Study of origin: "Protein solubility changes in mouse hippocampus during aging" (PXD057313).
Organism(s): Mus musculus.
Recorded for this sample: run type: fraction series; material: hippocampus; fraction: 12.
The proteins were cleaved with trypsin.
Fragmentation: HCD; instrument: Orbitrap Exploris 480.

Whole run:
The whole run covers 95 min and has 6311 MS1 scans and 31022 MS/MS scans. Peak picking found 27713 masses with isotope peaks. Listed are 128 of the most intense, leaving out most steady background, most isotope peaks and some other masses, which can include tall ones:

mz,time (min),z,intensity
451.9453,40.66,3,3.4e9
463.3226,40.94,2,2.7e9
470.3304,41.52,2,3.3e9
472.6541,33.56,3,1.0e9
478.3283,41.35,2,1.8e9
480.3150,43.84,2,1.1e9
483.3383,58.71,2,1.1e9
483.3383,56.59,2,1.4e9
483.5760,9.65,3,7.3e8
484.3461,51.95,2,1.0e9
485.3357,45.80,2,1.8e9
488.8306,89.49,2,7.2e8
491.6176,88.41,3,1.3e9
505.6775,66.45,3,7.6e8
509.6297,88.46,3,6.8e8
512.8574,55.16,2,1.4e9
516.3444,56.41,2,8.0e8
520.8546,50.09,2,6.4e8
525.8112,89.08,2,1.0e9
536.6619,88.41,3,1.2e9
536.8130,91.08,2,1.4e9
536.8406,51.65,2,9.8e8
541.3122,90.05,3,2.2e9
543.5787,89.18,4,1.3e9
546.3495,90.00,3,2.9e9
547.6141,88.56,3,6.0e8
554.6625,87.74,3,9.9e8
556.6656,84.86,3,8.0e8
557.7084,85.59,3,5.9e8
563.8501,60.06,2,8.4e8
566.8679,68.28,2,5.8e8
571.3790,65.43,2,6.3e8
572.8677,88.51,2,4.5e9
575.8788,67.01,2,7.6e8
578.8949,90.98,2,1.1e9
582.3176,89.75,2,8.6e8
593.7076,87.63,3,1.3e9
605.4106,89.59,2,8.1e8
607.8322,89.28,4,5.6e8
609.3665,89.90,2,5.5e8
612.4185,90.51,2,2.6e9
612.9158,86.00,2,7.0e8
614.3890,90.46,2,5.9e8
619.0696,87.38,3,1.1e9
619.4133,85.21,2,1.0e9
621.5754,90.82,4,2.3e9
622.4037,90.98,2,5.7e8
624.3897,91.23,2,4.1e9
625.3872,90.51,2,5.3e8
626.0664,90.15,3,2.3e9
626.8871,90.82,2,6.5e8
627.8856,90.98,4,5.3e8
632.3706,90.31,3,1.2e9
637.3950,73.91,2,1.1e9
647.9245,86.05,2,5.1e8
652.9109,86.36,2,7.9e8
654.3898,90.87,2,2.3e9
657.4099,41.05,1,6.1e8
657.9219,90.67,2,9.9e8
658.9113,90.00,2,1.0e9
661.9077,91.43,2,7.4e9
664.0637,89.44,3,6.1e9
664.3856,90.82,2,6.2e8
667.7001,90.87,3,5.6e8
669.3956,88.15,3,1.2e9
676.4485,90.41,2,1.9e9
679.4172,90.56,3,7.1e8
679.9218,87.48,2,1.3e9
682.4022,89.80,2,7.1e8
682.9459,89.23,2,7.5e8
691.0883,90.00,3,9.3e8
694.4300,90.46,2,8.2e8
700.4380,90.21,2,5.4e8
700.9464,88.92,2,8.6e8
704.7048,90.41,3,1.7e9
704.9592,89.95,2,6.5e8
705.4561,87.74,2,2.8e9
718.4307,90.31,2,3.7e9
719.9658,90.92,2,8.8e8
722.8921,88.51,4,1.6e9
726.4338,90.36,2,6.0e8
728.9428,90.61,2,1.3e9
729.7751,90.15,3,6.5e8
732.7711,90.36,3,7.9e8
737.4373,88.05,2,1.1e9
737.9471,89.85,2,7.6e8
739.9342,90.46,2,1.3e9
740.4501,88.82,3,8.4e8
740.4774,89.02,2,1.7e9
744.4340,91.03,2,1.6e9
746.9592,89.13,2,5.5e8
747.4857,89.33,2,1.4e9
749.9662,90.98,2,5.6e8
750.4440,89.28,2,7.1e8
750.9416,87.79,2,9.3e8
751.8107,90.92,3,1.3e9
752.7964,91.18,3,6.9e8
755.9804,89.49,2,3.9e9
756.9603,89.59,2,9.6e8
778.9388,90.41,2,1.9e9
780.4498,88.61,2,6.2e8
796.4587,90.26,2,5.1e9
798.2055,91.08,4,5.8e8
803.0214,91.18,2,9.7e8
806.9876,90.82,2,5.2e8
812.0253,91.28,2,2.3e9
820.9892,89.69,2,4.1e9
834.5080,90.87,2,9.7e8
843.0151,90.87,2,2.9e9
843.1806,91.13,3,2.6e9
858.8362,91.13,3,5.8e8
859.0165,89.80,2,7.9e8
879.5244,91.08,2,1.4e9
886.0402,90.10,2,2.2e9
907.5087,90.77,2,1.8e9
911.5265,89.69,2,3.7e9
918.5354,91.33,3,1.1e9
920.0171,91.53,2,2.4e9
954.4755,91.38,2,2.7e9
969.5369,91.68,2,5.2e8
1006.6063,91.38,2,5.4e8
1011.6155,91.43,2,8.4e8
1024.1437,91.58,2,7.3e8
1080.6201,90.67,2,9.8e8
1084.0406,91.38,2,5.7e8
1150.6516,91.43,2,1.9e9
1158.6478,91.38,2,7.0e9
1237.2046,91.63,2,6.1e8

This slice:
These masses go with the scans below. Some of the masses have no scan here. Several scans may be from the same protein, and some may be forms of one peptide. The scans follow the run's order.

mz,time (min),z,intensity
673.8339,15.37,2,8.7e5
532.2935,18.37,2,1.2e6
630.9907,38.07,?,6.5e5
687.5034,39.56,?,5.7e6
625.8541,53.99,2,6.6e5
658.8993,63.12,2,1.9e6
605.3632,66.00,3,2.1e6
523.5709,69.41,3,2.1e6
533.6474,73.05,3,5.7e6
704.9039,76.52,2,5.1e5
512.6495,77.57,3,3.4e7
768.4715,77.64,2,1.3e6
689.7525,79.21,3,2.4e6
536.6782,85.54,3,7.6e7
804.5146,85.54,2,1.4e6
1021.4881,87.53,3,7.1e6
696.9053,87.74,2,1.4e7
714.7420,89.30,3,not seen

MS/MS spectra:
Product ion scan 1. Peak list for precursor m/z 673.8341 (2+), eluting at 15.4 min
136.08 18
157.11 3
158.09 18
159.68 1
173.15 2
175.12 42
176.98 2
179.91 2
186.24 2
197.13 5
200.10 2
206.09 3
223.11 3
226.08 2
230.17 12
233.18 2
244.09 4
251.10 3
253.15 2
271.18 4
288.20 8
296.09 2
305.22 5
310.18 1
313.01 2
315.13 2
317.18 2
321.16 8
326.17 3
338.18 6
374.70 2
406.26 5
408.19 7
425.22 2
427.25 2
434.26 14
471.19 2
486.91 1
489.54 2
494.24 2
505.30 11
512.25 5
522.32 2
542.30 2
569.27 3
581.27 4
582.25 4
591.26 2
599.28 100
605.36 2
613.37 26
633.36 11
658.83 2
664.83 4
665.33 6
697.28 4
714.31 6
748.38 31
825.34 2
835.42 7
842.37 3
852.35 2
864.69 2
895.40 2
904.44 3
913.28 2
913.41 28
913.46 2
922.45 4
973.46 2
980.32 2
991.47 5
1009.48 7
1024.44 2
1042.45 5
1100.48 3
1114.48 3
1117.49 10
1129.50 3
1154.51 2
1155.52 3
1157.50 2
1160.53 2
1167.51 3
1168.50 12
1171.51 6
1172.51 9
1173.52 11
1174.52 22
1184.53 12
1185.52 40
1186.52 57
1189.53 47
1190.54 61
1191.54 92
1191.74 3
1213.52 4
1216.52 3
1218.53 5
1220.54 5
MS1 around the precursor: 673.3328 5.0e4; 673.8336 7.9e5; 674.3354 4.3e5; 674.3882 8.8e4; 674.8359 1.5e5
Proposed sequence: [TMTpro]-EAQDSSSYR (99%)
Ions assigned:
136.08 → immonium Y
157.11 → y1-H2O
158.09 → y1-NH3
175.12 → y1
200.10 → int(AQ)
223.11 → int(SY-CO)
244.09 → int(QD)
251.10 → int(SY)
305.22 → tag ion
315.13 → int(AQD)
321.16 → y2-NH3
338.18 → y2
406.26 → a1
408.19 → y3-NH3
425.22 → y3
434.26 → b1
494.24 → y4-H2O
505.30 → b2
512.25 → y4
581.27 → y5-H2O
582.25 → y5-NH3
599.28 → y5
605.36 → a3
633.36 → b3
664.83 → prec-H2O^2+
665.33 → prec-H2O^2+ M+1
697.28 → y6-NH3
714.31 → y6
748.38 → b4
825.34 → y7-NH3
835.42 → b5
842.37 → y7
895.40 → y8-H2O
904.44 → b6-H2O
913.41 → y8
922.45 → b6
991.47 → b7-H2O
1009.48 → b7
1155.52 → b8-NH3

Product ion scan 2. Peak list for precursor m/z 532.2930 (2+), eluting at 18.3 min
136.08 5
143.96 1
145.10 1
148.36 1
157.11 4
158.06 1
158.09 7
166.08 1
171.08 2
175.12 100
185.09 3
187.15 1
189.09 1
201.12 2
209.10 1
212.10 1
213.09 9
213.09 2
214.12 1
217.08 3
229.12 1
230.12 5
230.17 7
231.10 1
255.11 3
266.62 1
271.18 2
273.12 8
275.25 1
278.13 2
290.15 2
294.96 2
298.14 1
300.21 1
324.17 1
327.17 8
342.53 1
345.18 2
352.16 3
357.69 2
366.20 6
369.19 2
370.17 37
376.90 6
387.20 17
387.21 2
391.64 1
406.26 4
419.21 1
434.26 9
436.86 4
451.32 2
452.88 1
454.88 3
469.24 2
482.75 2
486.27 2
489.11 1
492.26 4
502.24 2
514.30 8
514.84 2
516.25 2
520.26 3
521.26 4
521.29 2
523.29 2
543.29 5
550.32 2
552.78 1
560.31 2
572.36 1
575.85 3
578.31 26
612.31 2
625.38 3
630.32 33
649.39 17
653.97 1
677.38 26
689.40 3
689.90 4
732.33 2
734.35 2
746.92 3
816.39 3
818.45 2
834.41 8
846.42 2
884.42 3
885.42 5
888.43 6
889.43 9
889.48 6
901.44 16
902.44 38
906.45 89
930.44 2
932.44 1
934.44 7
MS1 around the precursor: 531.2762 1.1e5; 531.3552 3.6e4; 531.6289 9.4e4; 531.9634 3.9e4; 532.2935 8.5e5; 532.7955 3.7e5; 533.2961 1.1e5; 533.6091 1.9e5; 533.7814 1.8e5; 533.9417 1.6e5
Proposed sequence: [TMTpro]-ESGVPDR (99%)
Ions assigned:
157.11 → y1-H2O
158.09 → y1-NH3
175.12 → y1
185.09 → int(PD-CO)
213.09 → int(PD)
273.12 → y2-NH3
290.15 → y2
369.19 → y3-H2O
370.17 → y3-NH3
387.20 → y3
406.26 → a1
434.26 → b1
469.24 → y4-NH3
486.27 → y4
521.29 → b2
523.29 → prec-H2O^2+
543.29 → y5
550.32 → a3
560.31 → b3-H2O
578.31 → b3
612.31 → y6-H2O
630.32 → y6
649.39 → a4
677.38 → b4

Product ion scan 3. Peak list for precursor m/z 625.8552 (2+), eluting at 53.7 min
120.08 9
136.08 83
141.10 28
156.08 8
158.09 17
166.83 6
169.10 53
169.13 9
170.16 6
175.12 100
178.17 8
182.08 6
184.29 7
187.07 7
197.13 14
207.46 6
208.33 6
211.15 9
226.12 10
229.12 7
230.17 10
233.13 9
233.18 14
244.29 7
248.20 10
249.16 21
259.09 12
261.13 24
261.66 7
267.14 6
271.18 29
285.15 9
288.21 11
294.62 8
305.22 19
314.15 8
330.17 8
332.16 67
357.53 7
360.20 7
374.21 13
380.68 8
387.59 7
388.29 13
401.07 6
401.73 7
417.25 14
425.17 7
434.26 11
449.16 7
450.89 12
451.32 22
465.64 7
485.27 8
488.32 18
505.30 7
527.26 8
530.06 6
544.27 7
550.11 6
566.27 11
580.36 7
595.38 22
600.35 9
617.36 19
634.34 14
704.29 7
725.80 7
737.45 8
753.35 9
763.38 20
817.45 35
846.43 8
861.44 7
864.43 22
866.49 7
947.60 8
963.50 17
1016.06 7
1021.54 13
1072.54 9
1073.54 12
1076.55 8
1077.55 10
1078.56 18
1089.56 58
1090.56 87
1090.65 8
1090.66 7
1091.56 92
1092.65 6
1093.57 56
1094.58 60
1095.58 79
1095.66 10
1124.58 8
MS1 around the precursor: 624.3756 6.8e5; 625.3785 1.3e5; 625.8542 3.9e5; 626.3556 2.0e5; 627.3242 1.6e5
Proposed sequence: [TMTpro]-EAEETVLR (99%)
Ions assigned:
158.09 → y1-NH3
175.12 → y1
271.18 → y2-NH3
288.21 → y2
305.22 → tag ion
434.26 → b1
488.32 → y4
505.30 → b2
617.36 → y5
634.34 → b3
763.38 → b4
817.45 → y7
846.43 → b5-H2O
864.43 → b5
963.50 → b6

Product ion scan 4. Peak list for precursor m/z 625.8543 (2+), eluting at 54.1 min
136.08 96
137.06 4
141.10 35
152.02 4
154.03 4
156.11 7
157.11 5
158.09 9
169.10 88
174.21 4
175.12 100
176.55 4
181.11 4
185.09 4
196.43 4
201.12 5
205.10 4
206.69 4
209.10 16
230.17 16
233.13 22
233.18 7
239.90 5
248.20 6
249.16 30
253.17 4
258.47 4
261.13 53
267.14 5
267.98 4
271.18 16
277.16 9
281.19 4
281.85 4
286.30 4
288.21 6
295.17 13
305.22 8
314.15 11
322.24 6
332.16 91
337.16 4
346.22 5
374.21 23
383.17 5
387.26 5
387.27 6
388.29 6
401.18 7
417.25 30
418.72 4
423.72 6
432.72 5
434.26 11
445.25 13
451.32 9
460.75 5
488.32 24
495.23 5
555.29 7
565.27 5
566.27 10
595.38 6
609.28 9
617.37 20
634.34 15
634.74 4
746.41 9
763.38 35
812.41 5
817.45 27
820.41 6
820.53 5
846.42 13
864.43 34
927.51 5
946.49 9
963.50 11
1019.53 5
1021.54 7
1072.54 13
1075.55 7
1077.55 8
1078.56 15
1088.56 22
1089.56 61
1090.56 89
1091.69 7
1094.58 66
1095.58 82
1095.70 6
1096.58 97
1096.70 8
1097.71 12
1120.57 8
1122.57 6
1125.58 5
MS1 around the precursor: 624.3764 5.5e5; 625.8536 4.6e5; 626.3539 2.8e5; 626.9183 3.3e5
The same precursor as scan 3 and at about the same time. Recurring here: that scan's b4, b5, b6, y1, y2, y4, y5 and y7.
Proposed sequence: [TMTpro]-EAEETVLR (99%)
Ions assigned:
157.11 → y1-H2O
158.09 → y1-NH3
175.12 → y1
271.18 → y2-NH3
288.21 → y2
305.22 → tag ion
387.27 → y3
434.26 → b1
488.32 → y4
617.37 → y5
634.34 → b3
746.41 → y6
763.38 → b4
817.45 → y7
846.42 → b5-H2O
864.43 → b5
963.50 → b6

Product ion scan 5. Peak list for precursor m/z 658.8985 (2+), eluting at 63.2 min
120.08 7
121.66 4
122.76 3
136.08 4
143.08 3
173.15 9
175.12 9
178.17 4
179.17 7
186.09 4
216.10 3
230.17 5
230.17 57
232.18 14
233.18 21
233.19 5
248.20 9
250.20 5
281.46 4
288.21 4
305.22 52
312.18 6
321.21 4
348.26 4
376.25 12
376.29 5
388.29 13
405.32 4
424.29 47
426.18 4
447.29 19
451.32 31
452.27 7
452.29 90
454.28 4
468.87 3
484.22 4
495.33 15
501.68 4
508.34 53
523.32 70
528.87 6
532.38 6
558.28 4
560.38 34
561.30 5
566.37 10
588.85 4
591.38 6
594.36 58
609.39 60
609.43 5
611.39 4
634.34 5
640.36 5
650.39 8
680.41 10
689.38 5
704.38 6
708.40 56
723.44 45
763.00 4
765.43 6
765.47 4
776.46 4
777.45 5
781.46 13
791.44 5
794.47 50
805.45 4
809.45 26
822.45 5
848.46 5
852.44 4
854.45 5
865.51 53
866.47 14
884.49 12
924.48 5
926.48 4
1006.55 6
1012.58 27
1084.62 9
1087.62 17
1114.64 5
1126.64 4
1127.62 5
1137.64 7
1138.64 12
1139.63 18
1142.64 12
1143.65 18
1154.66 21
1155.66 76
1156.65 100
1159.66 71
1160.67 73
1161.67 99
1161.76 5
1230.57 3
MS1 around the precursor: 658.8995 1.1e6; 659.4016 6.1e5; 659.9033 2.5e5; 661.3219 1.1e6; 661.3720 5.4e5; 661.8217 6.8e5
Proposed sequence: [TMTpro]-FAANTGK[TMTpro] (99%)
Ions assigned:
120.08 → immonium F
143.08 → int(AA)
186.09 → int(AN)
216.10 → int(NT)
305.22 → tag ion
424.29 → a1
451.32 → y1
452.29 → b1
495.33 → a2
508.34 → y2
523.32 → b2
566.37 → a3
591.38 → y3-H2O
594.36 → b3
609.39 → y3
650.39 → prec-NH3^2+
680.41 → a4
708.40 → b4
723.44 → y4
776.46 → y5-H2O
777.45 → y5-NH3
781.46 → a5
791.44 → b5-H2O
794.47 → y5
809.45 → b5
848.46 → b6-H2O
865.51 → y6
866.47 → b6

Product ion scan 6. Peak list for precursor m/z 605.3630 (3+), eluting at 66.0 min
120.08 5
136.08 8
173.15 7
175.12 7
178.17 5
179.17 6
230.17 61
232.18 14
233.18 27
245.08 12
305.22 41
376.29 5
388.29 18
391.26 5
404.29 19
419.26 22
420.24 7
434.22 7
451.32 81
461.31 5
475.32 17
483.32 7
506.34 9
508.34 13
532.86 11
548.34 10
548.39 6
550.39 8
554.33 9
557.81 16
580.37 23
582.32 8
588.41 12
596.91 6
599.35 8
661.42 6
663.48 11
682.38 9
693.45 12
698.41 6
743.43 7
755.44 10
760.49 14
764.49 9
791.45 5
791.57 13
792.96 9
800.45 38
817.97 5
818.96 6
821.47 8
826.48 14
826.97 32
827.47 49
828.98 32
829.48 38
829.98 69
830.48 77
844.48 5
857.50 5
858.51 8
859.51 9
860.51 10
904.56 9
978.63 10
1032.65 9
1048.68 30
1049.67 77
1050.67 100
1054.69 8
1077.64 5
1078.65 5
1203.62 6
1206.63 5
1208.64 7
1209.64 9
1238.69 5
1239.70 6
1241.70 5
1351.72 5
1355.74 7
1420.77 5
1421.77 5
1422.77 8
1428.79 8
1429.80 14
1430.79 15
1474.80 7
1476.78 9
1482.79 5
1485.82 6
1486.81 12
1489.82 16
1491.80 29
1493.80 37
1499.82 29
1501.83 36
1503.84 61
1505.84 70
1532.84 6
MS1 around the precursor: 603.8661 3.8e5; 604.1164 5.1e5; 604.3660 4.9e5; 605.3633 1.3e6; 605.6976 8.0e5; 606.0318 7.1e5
Proposed sequence: [TMTpro]-NYK[TMTpro]GYEK[TMTpro] (90%)
Ions assigned:
136.08 → immonium Y
305.22 → tag ion
391.26 → a1
419.26 → b1
451.32 → y1
554.33 → a2
580.37 → y2
582.32 → b2
682.38 → b6^2+
698.41 → y6^2+
743.43 → y3
800.45 → y4

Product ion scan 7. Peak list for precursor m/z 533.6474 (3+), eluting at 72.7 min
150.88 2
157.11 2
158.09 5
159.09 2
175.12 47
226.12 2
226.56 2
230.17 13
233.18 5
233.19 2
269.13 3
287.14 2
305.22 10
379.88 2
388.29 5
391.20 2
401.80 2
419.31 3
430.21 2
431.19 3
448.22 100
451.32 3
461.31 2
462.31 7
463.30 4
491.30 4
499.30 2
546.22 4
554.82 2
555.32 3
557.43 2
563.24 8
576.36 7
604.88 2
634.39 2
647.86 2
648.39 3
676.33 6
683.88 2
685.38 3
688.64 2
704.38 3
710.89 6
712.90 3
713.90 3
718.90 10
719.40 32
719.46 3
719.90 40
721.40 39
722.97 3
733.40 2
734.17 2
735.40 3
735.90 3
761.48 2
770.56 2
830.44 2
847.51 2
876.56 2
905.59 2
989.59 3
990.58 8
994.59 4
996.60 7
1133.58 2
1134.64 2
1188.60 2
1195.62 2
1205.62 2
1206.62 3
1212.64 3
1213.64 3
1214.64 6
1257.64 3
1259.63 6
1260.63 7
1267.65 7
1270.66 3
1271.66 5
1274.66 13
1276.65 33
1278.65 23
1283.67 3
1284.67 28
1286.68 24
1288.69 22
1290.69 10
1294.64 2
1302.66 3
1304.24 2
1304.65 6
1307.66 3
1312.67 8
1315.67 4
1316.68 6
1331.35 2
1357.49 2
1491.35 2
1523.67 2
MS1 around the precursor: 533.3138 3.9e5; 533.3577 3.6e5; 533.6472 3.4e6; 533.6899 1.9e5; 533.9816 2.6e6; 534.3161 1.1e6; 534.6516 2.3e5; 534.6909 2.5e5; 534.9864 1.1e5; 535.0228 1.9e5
Proposed sequence: [TMTpro]-WK[TMTpro]IDGSER (99%)
Ions assigned:
157.11 → y1-H2O
158.09 → y1-NH3
159.09 → immonium W
175.12 → y1
287.14 → y2-NH3
305.22 → tag ion
391.20 → y3
430.21 → y4-H2O
431.19 → y4-NH3
448.22 → y4
462.31 → b2^2+
463.30 → a1
491.30 → b1
546.22 → y5-NH3
554.82 → y7^2+
555.32 → y7^2+ M+1
563.24 → y5
576.36 → b4^2+
604.88 → b5^2+
648.39 → b6^2+
676.33 → y6
712.90 → b7^2+
905.59 → b2-H2O

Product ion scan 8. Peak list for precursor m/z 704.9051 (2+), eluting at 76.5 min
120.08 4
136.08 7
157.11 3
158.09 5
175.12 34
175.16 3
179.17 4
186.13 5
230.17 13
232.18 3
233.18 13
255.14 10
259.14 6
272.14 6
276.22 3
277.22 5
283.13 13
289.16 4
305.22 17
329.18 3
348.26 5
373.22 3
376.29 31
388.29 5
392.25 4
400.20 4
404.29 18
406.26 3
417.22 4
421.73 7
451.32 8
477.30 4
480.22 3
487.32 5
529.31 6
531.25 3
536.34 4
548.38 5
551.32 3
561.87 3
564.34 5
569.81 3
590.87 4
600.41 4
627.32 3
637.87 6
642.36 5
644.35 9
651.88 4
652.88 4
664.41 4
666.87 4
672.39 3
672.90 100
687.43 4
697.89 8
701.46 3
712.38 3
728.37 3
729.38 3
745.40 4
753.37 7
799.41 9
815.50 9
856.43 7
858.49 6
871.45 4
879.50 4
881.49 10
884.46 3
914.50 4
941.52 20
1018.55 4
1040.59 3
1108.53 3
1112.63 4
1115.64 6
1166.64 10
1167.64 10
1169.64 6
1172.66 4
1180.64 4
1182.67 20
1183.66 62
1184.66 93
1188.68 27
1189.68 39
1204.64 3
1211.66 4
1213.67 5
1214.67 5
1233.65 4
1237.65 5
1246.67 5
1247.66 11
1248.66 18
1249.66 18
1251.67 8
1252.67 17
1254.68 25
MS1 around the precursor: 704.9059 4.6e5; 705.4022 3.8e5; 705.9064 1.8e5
Proposed sequence: [TMTpro]-VM[Oxidation]LTNIQNR (90%)
Ions assigned:
157.11 → y1-H2O
158.09 → y1-NH3
175.12 → y1
272.14 → y2-NH3
289.16 → y2
305.22 → tag ion
376.29 → a1
400.20 → y3-NH3
404.29 → b1
417.22 → y3
487.32 → b2-CH4SO
551.32 → b2
600.41 → b3-CH4SO
627.32 → y5-NH3
644.35 → y5
664.41 → b3
672.90 → prec-CH4SO^2+
701.46 → b4-CH4SO
728.37 → y6-NH3
745.40 → y6
815.50 → b5-CH4SO
858.49 → y7
879.50 → b5
941.52 → y8-CH4SO

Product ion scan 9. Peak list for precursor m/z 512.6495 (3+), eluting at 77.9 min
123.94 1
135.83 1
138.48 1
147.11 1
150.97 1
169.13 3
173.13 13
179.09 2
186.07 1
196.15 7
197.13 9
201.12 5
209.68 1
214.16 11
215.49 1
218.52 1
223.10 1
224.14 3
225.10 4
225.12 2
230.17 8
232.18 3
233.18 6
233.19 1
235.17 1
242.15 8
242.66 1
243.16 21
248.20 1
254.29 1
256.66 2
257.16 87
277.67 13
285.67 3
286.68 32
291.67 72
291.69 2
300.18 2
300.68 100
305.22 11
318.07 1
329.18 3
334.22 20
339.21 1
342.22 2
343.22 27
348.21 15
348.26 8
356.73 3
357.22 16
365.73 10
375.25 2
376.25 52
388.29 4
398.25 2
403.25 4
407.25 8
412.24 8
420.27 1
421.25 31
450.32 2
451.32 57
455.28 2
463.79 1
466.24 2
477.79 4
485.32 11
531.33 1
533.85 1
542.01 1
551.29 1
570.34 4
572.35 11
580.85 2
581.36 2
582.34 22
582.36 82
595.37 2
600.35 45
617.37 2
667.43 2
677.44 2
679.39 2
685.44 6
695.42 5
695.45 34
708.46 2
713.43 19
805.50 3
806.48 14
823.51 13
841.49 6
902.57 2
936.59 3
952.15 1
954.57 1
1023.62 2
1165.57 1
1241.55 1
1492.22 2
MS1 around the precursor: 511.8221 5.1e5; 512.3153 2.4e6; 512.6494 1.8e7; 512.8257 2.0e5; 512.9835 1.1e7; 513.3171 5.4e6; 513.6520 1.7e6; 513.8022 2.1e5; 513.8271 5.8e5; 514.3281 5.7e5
Proposed sequence: [TMTpro]-AHSIQIMK[TMTpro] (99%)
Ions assigned:
173.13 → int(SI-CO)
201.12 → int(SI)
214.16 → int(IQ-CO)
225.10 → int(HS)
242.15 → int(IQ)
257.16 → b2^2+
291.67 → b3-H2O^2+
291.69 → y2^2+
300.68 → b3^2+
305.22 → tag ion
329.18 → int(SIQ)
348.21 → b4-H2O^2+
348.26 → a1
357.22 → b4^2+
376.25 → b1
412.24 → b5-H2O^2+
421.25 → b5^2+
451.32 → y1
466.24 → int(HSIQ)
477.79 → b6^2+
485.32 → a2
572.35 → a3
580.85 → y7^2+
582.34 → b3-H2O
582.36 → y2
600.35 → b3
677.44 → y3-H2O
685.44 → a4
695.42 → b4-H2O
695.45 → y3
713.43 → b4
805.50 → y4-H2O
806.48 → y4-NH3
823.51 → y4
841.49 → b5
936.59 → y5
954.57 → b6
1023.62 → y6

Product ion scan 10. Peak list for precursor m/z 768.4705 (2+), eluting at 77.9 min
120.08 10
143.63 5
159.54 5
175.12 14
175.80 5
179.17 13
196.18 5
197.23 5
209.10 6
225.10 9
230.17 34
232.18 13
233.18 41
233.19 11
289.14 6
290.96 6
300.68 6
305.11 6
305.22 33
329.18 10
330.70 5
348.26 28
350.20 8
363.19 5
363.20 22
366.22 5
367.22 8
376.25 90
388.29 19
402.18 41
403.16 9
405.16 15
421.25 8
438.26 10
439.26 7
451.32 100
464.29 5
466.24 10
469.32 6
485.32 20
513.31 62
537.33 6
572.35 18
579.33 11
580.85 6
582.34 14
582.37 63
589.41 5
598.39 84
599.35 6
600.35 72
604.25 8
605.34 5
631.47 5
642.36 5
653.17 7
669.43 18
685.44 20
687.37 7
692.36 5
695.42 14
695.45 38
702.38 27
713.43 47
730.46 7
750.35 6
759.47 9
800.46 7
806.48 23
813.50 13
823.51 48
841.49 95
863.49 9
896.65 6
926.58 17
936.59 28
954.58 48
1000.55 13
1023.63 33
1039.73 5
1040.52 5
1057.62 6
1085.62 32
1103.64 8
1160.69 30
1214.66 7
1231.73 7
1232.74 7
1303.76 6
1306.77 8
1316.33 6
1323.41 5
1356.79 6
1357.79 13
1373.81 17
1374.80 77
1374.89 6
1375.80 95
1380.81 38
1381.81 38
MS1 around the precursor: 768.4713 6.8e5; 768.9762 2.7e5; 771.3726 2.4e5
The same neutral mass as scan 9, at another charge and at about the same time. The peaks in common include that scan's b6, y1, y2, y3, y4, y5, y6 and y7^2+.
Proposed sequence: [TMTpro]-AHSIQIMK[TMTpro] (99%)
Ions assigned:
225.10 → int(HS)
305.22 → tag ion
329.18 → int(SIQ)
348.26 → a1
376.25 → b1
421.25 → b5^2+
451.32 → y1
466.24 → int(HSIQ)
485.32 → a2
513.31 → b2
572.35 → a3
580.85 → y7^2+
582.34 → b3-H2O
582.37 → y2
600.35 → b3
685.44 → a4
695.42 → b4-H2O
695.45 → y3
713.43 → b4
759.47 → prec-H2O^2+
806.48 → y4-NH3
813.50 → a5
823.51 → y4
841.49 → b5
926.58 → a6
936.59 → y5
954.58 → b6
1023.63 → y6
1057.62 → a7
1085.62 → b7
1160.69 → y7

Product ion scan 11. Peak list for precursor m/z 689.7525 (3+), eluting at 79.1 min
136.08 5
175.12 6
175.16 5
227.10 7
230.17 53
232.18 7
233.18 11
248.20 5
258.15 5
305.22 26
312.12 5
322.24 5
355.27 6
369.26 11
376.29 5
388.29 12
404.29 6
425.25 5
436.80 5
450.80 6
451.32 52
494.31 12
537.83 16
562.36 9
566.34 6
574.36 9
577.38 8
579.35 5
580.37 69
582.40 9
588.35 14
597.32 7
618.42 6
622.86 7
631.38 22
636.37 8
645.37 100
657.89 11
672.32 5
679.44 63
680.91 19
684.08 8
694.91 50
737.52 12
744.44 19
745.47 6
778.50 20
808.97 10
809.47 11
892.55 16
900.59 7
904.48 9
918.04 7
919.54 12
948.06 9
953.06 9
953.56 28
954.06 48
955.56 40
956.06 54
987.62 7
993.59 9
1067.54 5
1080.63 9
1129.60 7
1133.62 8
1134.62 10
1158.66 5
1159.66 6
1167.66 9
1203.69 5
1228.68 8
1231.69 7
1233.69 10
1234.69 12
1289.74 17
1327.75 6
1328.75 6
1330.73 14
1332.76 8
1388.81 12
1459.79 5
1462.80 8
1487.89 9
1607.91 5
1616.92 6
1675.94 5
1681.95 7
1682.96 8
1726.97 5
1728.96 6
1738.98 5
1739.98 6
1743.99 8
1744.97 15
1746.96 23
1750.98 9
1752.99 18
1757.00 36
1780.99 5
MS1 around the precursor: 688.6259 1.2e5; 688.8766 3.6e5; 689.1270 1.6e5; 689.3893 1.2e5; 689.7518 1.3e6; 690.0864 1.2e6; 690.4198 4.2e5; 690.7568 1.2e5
Proposed sequence: [TMTpro]-K[TMTpro]YSSTNVVEK[TMTpro] (99%)
Ions assigned:
136.08 → immonium Y
305.22 → tag ion
369.26 → b1^2+
450.80 → b2^2+
451.32 → y1
494.31 → b3^2+
537.83 → b4^2+
562.36 → y2-H2O
579.35 → b5-H2O^2+
580.37 → y2
588.35 → b5^2+
636.37 → b6-H2O^2+
645.37 → b6^2+
679.44 → y3
684.08 → prec-NH3^3+
694.91 → b7^2+
737.52 → b1
744.44 → b8^2+
778.50 → y4
808.97 → b9^2+
809.47 → b9^2+ M+1
892.55 → y5
900.59 → b2
987.62 → b3
993.59 → y6
1080.63 → y7
1167.66 → y8
1289.74 → b6
1330.73 → y9
1388.81 → b7
1487.89 → b8
1616.92 → b9

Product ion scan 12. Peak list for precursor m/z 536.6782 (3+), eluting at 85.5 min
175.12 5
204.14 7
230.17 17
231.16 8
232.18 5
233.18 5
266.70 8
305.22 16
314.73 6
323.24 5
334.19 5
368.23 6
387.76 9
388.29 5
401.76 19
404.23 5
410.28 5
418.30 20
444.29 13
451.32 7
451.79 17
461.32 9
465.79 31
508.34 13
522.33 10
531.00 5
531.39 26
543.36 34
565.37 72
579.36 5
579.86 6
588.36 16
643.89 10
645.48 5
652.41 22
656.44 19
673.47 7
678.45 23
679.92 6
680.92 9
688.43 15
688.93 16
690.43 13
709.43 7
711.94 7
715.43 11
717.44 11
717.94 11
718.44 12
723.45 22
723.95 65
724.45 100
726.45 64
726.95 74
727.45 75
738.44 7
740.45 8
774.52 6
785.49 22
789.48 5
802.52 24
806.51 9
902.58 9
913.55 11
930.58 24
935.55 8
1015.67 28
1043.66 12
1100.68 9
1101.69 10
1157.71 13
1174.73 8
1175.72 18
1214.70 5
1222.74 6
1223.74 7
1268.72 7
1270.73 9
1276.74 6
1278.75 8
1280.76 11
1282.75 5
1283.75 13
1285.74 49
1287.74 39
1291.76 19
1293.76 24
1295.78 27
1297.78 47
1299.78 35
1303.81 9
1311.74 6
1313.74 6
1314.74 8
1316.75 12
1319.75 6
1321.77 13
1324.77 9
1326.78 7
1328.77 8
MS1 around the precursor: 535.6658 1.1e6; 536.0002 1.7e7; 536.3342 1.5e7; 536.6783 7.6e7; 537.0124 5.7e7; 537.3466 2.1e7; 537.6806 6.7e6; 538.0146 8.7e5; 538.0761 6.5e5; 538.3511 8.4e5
Proposed sequence: [TMTpro]-RVIEQLGGK[TMTpro] (99%)
Ions assigned:
231.16 → b1^2+
305.22 → tag ion
401.76 → b4^2+
451.32 → y1
461.32 → b1
465.79 → b5^2+
508.34 → y2
522.33 → b6^2+
531.00 → prec-NH3^3+
543.36 → b2-NH3
565.37 → y3
579.36 → b8^2+
579.86 → b8^2+ M+1
645.48 → a3
656.44 → b3-NH3
673.47 → b3
678.45 → y4
774.52 → a4
785.49 → b4-NH3
789.48 → y5-NH3
802.52 → b4
806.51 → y5
902.58 → a5
913.55 → b5-NH3
930.58 → b5
935.55 → y6
1015.67 → a6
1043.66 → b6
1100.68 → b7
1101.69 → b7 M+1
1157.71 → b8

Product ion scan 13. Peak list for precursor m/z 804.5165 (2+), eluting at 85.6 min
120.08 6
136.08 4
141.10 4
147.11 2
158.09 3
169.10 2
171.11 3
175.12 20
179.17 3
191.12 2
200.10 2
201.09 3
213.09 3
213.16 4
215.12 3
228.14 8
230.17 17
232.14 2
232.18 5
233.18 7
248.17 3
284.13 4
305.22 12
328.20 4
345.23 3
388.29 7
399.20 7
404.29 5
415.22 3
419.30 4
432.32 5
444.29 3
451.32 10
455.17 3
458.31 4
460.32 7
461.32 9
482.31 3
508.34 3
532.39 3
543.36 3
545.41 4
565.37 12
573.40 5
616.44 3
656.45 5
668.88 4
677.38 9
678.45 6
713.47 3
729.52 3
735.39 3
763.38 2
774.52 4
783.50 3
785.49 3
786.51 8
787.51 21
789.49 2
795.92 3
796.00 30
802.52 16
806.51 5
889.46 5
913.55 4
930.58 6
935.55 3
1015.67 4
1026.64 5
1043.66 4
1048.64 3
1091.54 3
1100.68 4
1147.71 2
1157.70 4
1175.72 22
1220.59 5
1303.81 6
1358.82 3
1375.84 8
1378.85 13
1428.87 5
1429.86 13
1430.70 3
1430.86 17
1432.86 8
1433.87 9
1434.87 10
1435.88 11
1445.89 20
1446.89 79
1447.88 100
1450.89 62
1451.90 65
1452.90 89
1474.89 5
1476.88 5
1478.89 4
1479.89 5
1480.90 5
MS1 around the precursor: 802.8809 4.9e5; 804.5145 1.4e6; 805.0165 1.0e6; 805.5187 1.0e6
Same neutral mass as scan 12, at another charge and at about the same time. Shared peaks include that scan's b7, b8, y1, y2, y3, y4, y5 and y6.
Proposed sequence: [TMTpro]-RVIEQLGGK[TMTpro] (90%)
Ions assigned:
305.22 → tag ion
451.32 → y1
461.32 → b1
508.34 → y2
532.39 → a2
543.36 → b2-NH3
565.37 → y3
656.45 → b3-NH3
678.45 → y4
774.52 → a4
785.49 → b4-NH3
789.49 → y5-NH3
796.00 → prec-NH3^2+
802.52 → b4
806.51 → y5
913.55 → b5-NH3
930.58 → b5
935.55 → y6
1015.67 → a6
1026.64 → b6-NH3
1043.66 → b6
1048.64 → y7
1100.68 → b7
1147.71 → y8
1157.70 → b8

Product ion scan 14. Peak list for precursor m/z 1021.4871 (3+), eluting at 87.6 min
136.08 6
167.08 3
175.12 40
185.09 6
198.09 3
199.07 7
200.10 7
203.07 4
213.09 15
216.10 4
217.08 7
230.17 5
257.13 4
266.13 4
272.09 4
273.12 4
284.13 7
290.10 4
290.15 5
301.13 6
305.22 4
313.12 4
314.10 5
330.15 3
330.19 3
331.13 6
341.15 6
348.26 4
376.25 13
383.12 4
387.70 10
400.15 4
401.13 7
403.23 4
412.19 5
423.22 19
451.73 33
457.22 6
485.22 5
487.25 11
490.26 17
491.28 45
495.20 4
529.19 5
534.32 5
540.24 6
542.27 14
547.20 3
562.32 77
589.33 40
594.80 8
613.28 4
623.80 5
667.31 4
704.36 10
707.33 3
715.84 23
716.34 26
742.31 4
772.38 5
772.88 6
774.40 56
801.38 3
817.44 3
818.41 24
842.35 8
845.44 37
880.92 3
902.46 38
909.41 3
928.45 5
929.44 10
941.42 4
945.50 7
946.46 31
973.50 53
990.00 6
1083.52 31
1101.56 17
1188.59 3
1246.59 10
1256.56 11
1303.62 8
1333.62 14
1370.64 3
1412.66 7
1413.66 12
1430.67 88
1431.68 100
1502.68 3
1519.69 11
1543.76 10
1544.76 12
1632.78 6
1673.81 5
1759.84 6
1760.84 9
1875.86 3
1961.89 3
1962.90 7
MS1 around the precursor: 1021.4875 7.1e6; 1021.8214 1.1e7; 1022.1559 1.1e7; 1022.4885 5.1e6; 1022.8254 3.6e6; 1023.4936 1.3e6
Proposed sequence: [TMTpro]-ADAPDAGAQSDSELPSYHQNDVSLDR (99%)
Ions assigned:
136.08 → immonium Y
167.08 → int(PS-H2O)
175.12 → y1
185.09 → int(PS)
198.09 → int(QS-H2O)
199.07 → int(SE-H2O)
200.10 → int(AQ)
203.07 → int(SD)
213.09 → int(PD)
216.10 → int(QS)
217.08 → int(SE)
257.13 → int(GAQ)
266.13 → int(HQ)
272.09 → int(SDS-H2O)
273.12 → y2-NH3
284.13 → int(DAP)
290.10 → int(SDS)
290.15 → y2
301.13 → int(YH)
305.22 → tag ion
313.12 → int(QSD-H2O)
331.13 → int(QSD)
341.15 → int(PDAG)
348.26 → a1
376.25 → b1
403.23 → y3
412.19 → int(PDAGA)
485.22 → int(PSYH)
490.26 → y4
491.28 → b2
495.20 → int(HQND)
534.32 → a3
540.24 → int(PDAGAQ)
542.27 → y9^2+
562.32 → b3
589.33 → y5
613.28 → int(PSYHQ)
623.80 → y10^2+
667.31 → y11^2+
704.36 → y6
707.33 → y12-NH3^2+
715.84 → y12^2+
716.34 → y12^2+ M+1
772.38 → y13^2+
772.88 → y13^2+ M+1
774.40 → b5
801.38 → y7-NH3
817.44 → a6
818.41 → y7
845.44 → b6
902.46 → b7
928.45 → y8-H2O
929.44 → y8-NH3
945.50 → a8
946.46 → y8
973.50 → b8
1083.52 → y9
1101.56 → b9
1188.59 → b10
1246.59 → y10
1303.62 → b11
1333.62 → y11
1412.66 → y12-H2O
1413.66 → y12-NH3
1430.67 → y12
1431.68 → y12 M+1
1519.69 → b13
1543.76 → y13
1544.76 → y13 M+1
1632.78 → b14
1759.84 → y15
1760.84 → y15 M+1
1961.89 → y17
1962.90 → b17-NH3

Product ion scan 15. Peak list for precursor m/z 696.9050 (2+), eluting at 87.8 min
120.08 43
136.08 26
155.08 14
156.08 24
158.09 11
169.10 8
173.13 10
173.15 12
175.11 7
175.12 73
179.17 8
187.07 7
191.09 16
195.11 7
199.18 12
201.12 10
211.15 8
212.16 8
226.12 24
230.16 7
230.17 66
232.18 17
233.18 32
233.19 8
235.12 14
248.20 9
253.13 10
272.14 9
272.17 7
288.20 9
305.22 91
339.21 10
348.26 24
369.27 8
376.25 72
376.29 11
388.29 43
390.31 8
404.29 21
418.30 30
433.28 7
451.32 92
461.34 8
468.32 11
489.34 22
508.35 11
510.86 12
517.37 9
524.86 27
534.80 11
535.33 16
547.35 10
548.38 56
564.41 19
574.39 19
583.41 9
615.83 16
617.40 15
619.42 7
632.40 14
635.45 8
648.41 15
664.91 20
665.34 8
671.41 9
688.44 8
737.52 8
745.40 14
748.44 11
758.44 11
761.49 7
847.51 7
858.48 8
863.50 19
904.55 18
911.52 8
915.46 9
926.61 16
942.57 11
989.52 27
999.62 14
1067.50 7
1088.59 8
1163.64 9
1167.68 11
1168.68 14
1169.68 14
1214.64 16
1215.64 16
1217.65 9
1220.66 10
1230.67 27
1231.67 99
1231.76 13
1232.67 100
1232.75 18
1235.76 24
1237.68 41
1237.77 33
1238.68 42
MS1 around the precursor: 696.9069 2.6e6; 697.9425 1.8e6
Compared with scan 8, the neutral mass is about 16.00 Da lighter. Recurring here: scan 8's b1, y1, y6 and y7. Shifted by that mass: scan 8's b2 to 535.33, b3 to 648.41, b5 to 863.50.
Proposed sequence: [TMTpro]-VMLTNIQNR (90%)
Ions assigned:
158.09 → y1-NH3
175.12 → y1
272.14 → y2-NH3
305.22 → tag ion
376.29 → a1
404.29 → b1
535.33 → b2
648.41 → b3
745.40 → y6
858.48 → y7
863.50 → b5
989.52 → y8

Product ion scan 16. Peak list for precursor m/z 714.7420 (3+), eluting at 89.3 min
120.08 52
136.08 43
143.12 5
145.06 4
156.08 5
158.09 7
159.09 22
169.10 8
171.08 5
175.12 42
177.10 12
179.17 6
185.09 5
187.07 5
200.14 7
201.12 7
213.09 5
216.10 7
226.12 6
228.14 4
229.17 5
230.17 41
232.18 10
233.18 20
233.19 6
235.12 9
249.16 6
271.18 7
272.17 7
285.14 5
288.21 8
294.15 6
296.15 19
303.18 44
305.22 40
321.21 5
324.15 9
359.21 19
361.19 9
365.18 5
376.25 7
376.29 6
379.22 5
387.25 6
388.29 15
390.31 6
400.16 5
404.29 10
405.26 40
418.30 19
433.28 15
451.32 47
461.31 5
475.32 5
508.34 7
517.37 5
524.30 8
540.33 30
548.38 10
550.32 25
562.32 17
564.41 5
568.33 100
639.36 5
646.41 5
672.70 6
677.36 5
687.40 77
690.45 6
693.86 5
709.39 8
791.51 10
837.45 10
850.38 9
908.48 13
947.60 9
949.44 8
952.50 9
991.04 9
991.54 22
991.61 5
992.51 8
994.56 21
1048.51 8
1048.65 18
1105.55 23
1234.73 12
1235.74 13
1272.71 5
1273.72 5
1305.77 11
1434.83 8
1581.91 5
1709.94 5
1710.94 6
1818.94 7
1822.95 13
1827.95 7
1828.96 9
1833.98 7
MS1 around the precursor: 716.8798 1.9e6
Proposed sequence: [TMTpro]-QEFQAWTGVK[TMTpro]PSR (99%)
Ions assigned:
120.08 → immonium F
158.09 → y1-NH3
159.09 → immonium W
175.12 → y1
305.22 → tag ion
359.21 → y3
387.25 → y4-H2O^2+
433.28 → b1
562.32 → b2
690.45 → int(TGVK[TMTpro])
709.39 → b3
791.51 → y4
837.45 → b4
908.48 → b5
947.60 → y6
1048.65 → y7
1234.73 → y8
1235.74 → y8 M+1
1305.77 → y9
1709.94 → y12
1710.94 → y12 M+1

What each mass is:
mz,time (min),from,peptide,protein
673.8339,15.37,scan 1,[TMTpro]-EAQDSSSYR,Lasp1
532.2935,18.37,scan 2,[TMTpro]-ESGVPDR,Igk
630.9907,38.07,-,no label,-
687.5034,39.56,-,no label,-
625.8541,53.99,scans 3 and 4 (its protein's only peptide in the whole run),[TMTpro]-EAEETVLR,Golga4 (rests on one peptide)
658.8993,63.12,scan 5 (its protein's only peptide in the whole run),[TMTpro]-FAANTGK[TMTpro],Nrbf2 (rests on one peptide)
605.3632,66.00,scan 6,[TMTpro]-NYK[TMTpro]GYEK[TMTpro],Lasp1 (or a close relative)
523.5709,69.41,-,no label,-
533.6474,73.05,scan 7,[TMTpro]-WK[TMTpro]IDGSER,Igk
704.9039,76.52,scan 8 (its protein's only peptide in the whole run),[TMTpro]-VM[Oxidation]LTNIQNR,Ttc7b (rests on one peptide)
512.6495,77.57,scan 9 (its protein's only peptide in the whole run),[TMTpro]-AHSIQIMK[TMTpro],Rpl18a (rests on one peptide)
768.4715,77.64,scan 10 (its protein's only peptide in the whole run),[TMTpro]-AHSIQIMK[TMTpro],Rpl18a (rests on one peptide)
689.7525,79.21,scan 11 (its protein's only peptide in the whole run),[TMTpro]-K[TMTpro]YSSTNVVEK[TMTpro],Bcap29 (rests on one peptide)
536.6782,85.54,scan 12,[TMTpro]-RVIEQLGGK[TMTpro],Atp6v1h
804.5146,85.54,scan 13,[TMTpro]-RVIEQLGGK[TMTpro],Atp6v1h
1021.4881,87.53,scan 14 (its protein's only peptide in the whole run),[TMTpro]-ADAPDAGAQSDSELPSYHQNDVSLDR,Gbf1 (rests on one peptide)
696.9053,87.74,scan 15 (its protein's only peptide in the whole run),[TMTpro]-VMLTNIQNR,Ttc7b (rests on one peptide)
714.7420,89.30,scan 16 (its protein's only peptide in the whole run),[TMTpro]-QEFQAWTGVK[TMTpro]PSR,Map6d1 (rests on one peptide)

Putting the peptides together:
- Scans 1 and 6: 2 peptides of LIM and SH3 domain protein 1 (Lasp1, Q61792). These scans cover residues 43-49 and 145-153 of its 263 residues. 1 of the peptides could also come from a close relative.
- Scans 2 and 7: 2 peptides of Igk protein (Igk, Q58EU8). These scans cover residues 80-86 and 173-180 of its 239 residues.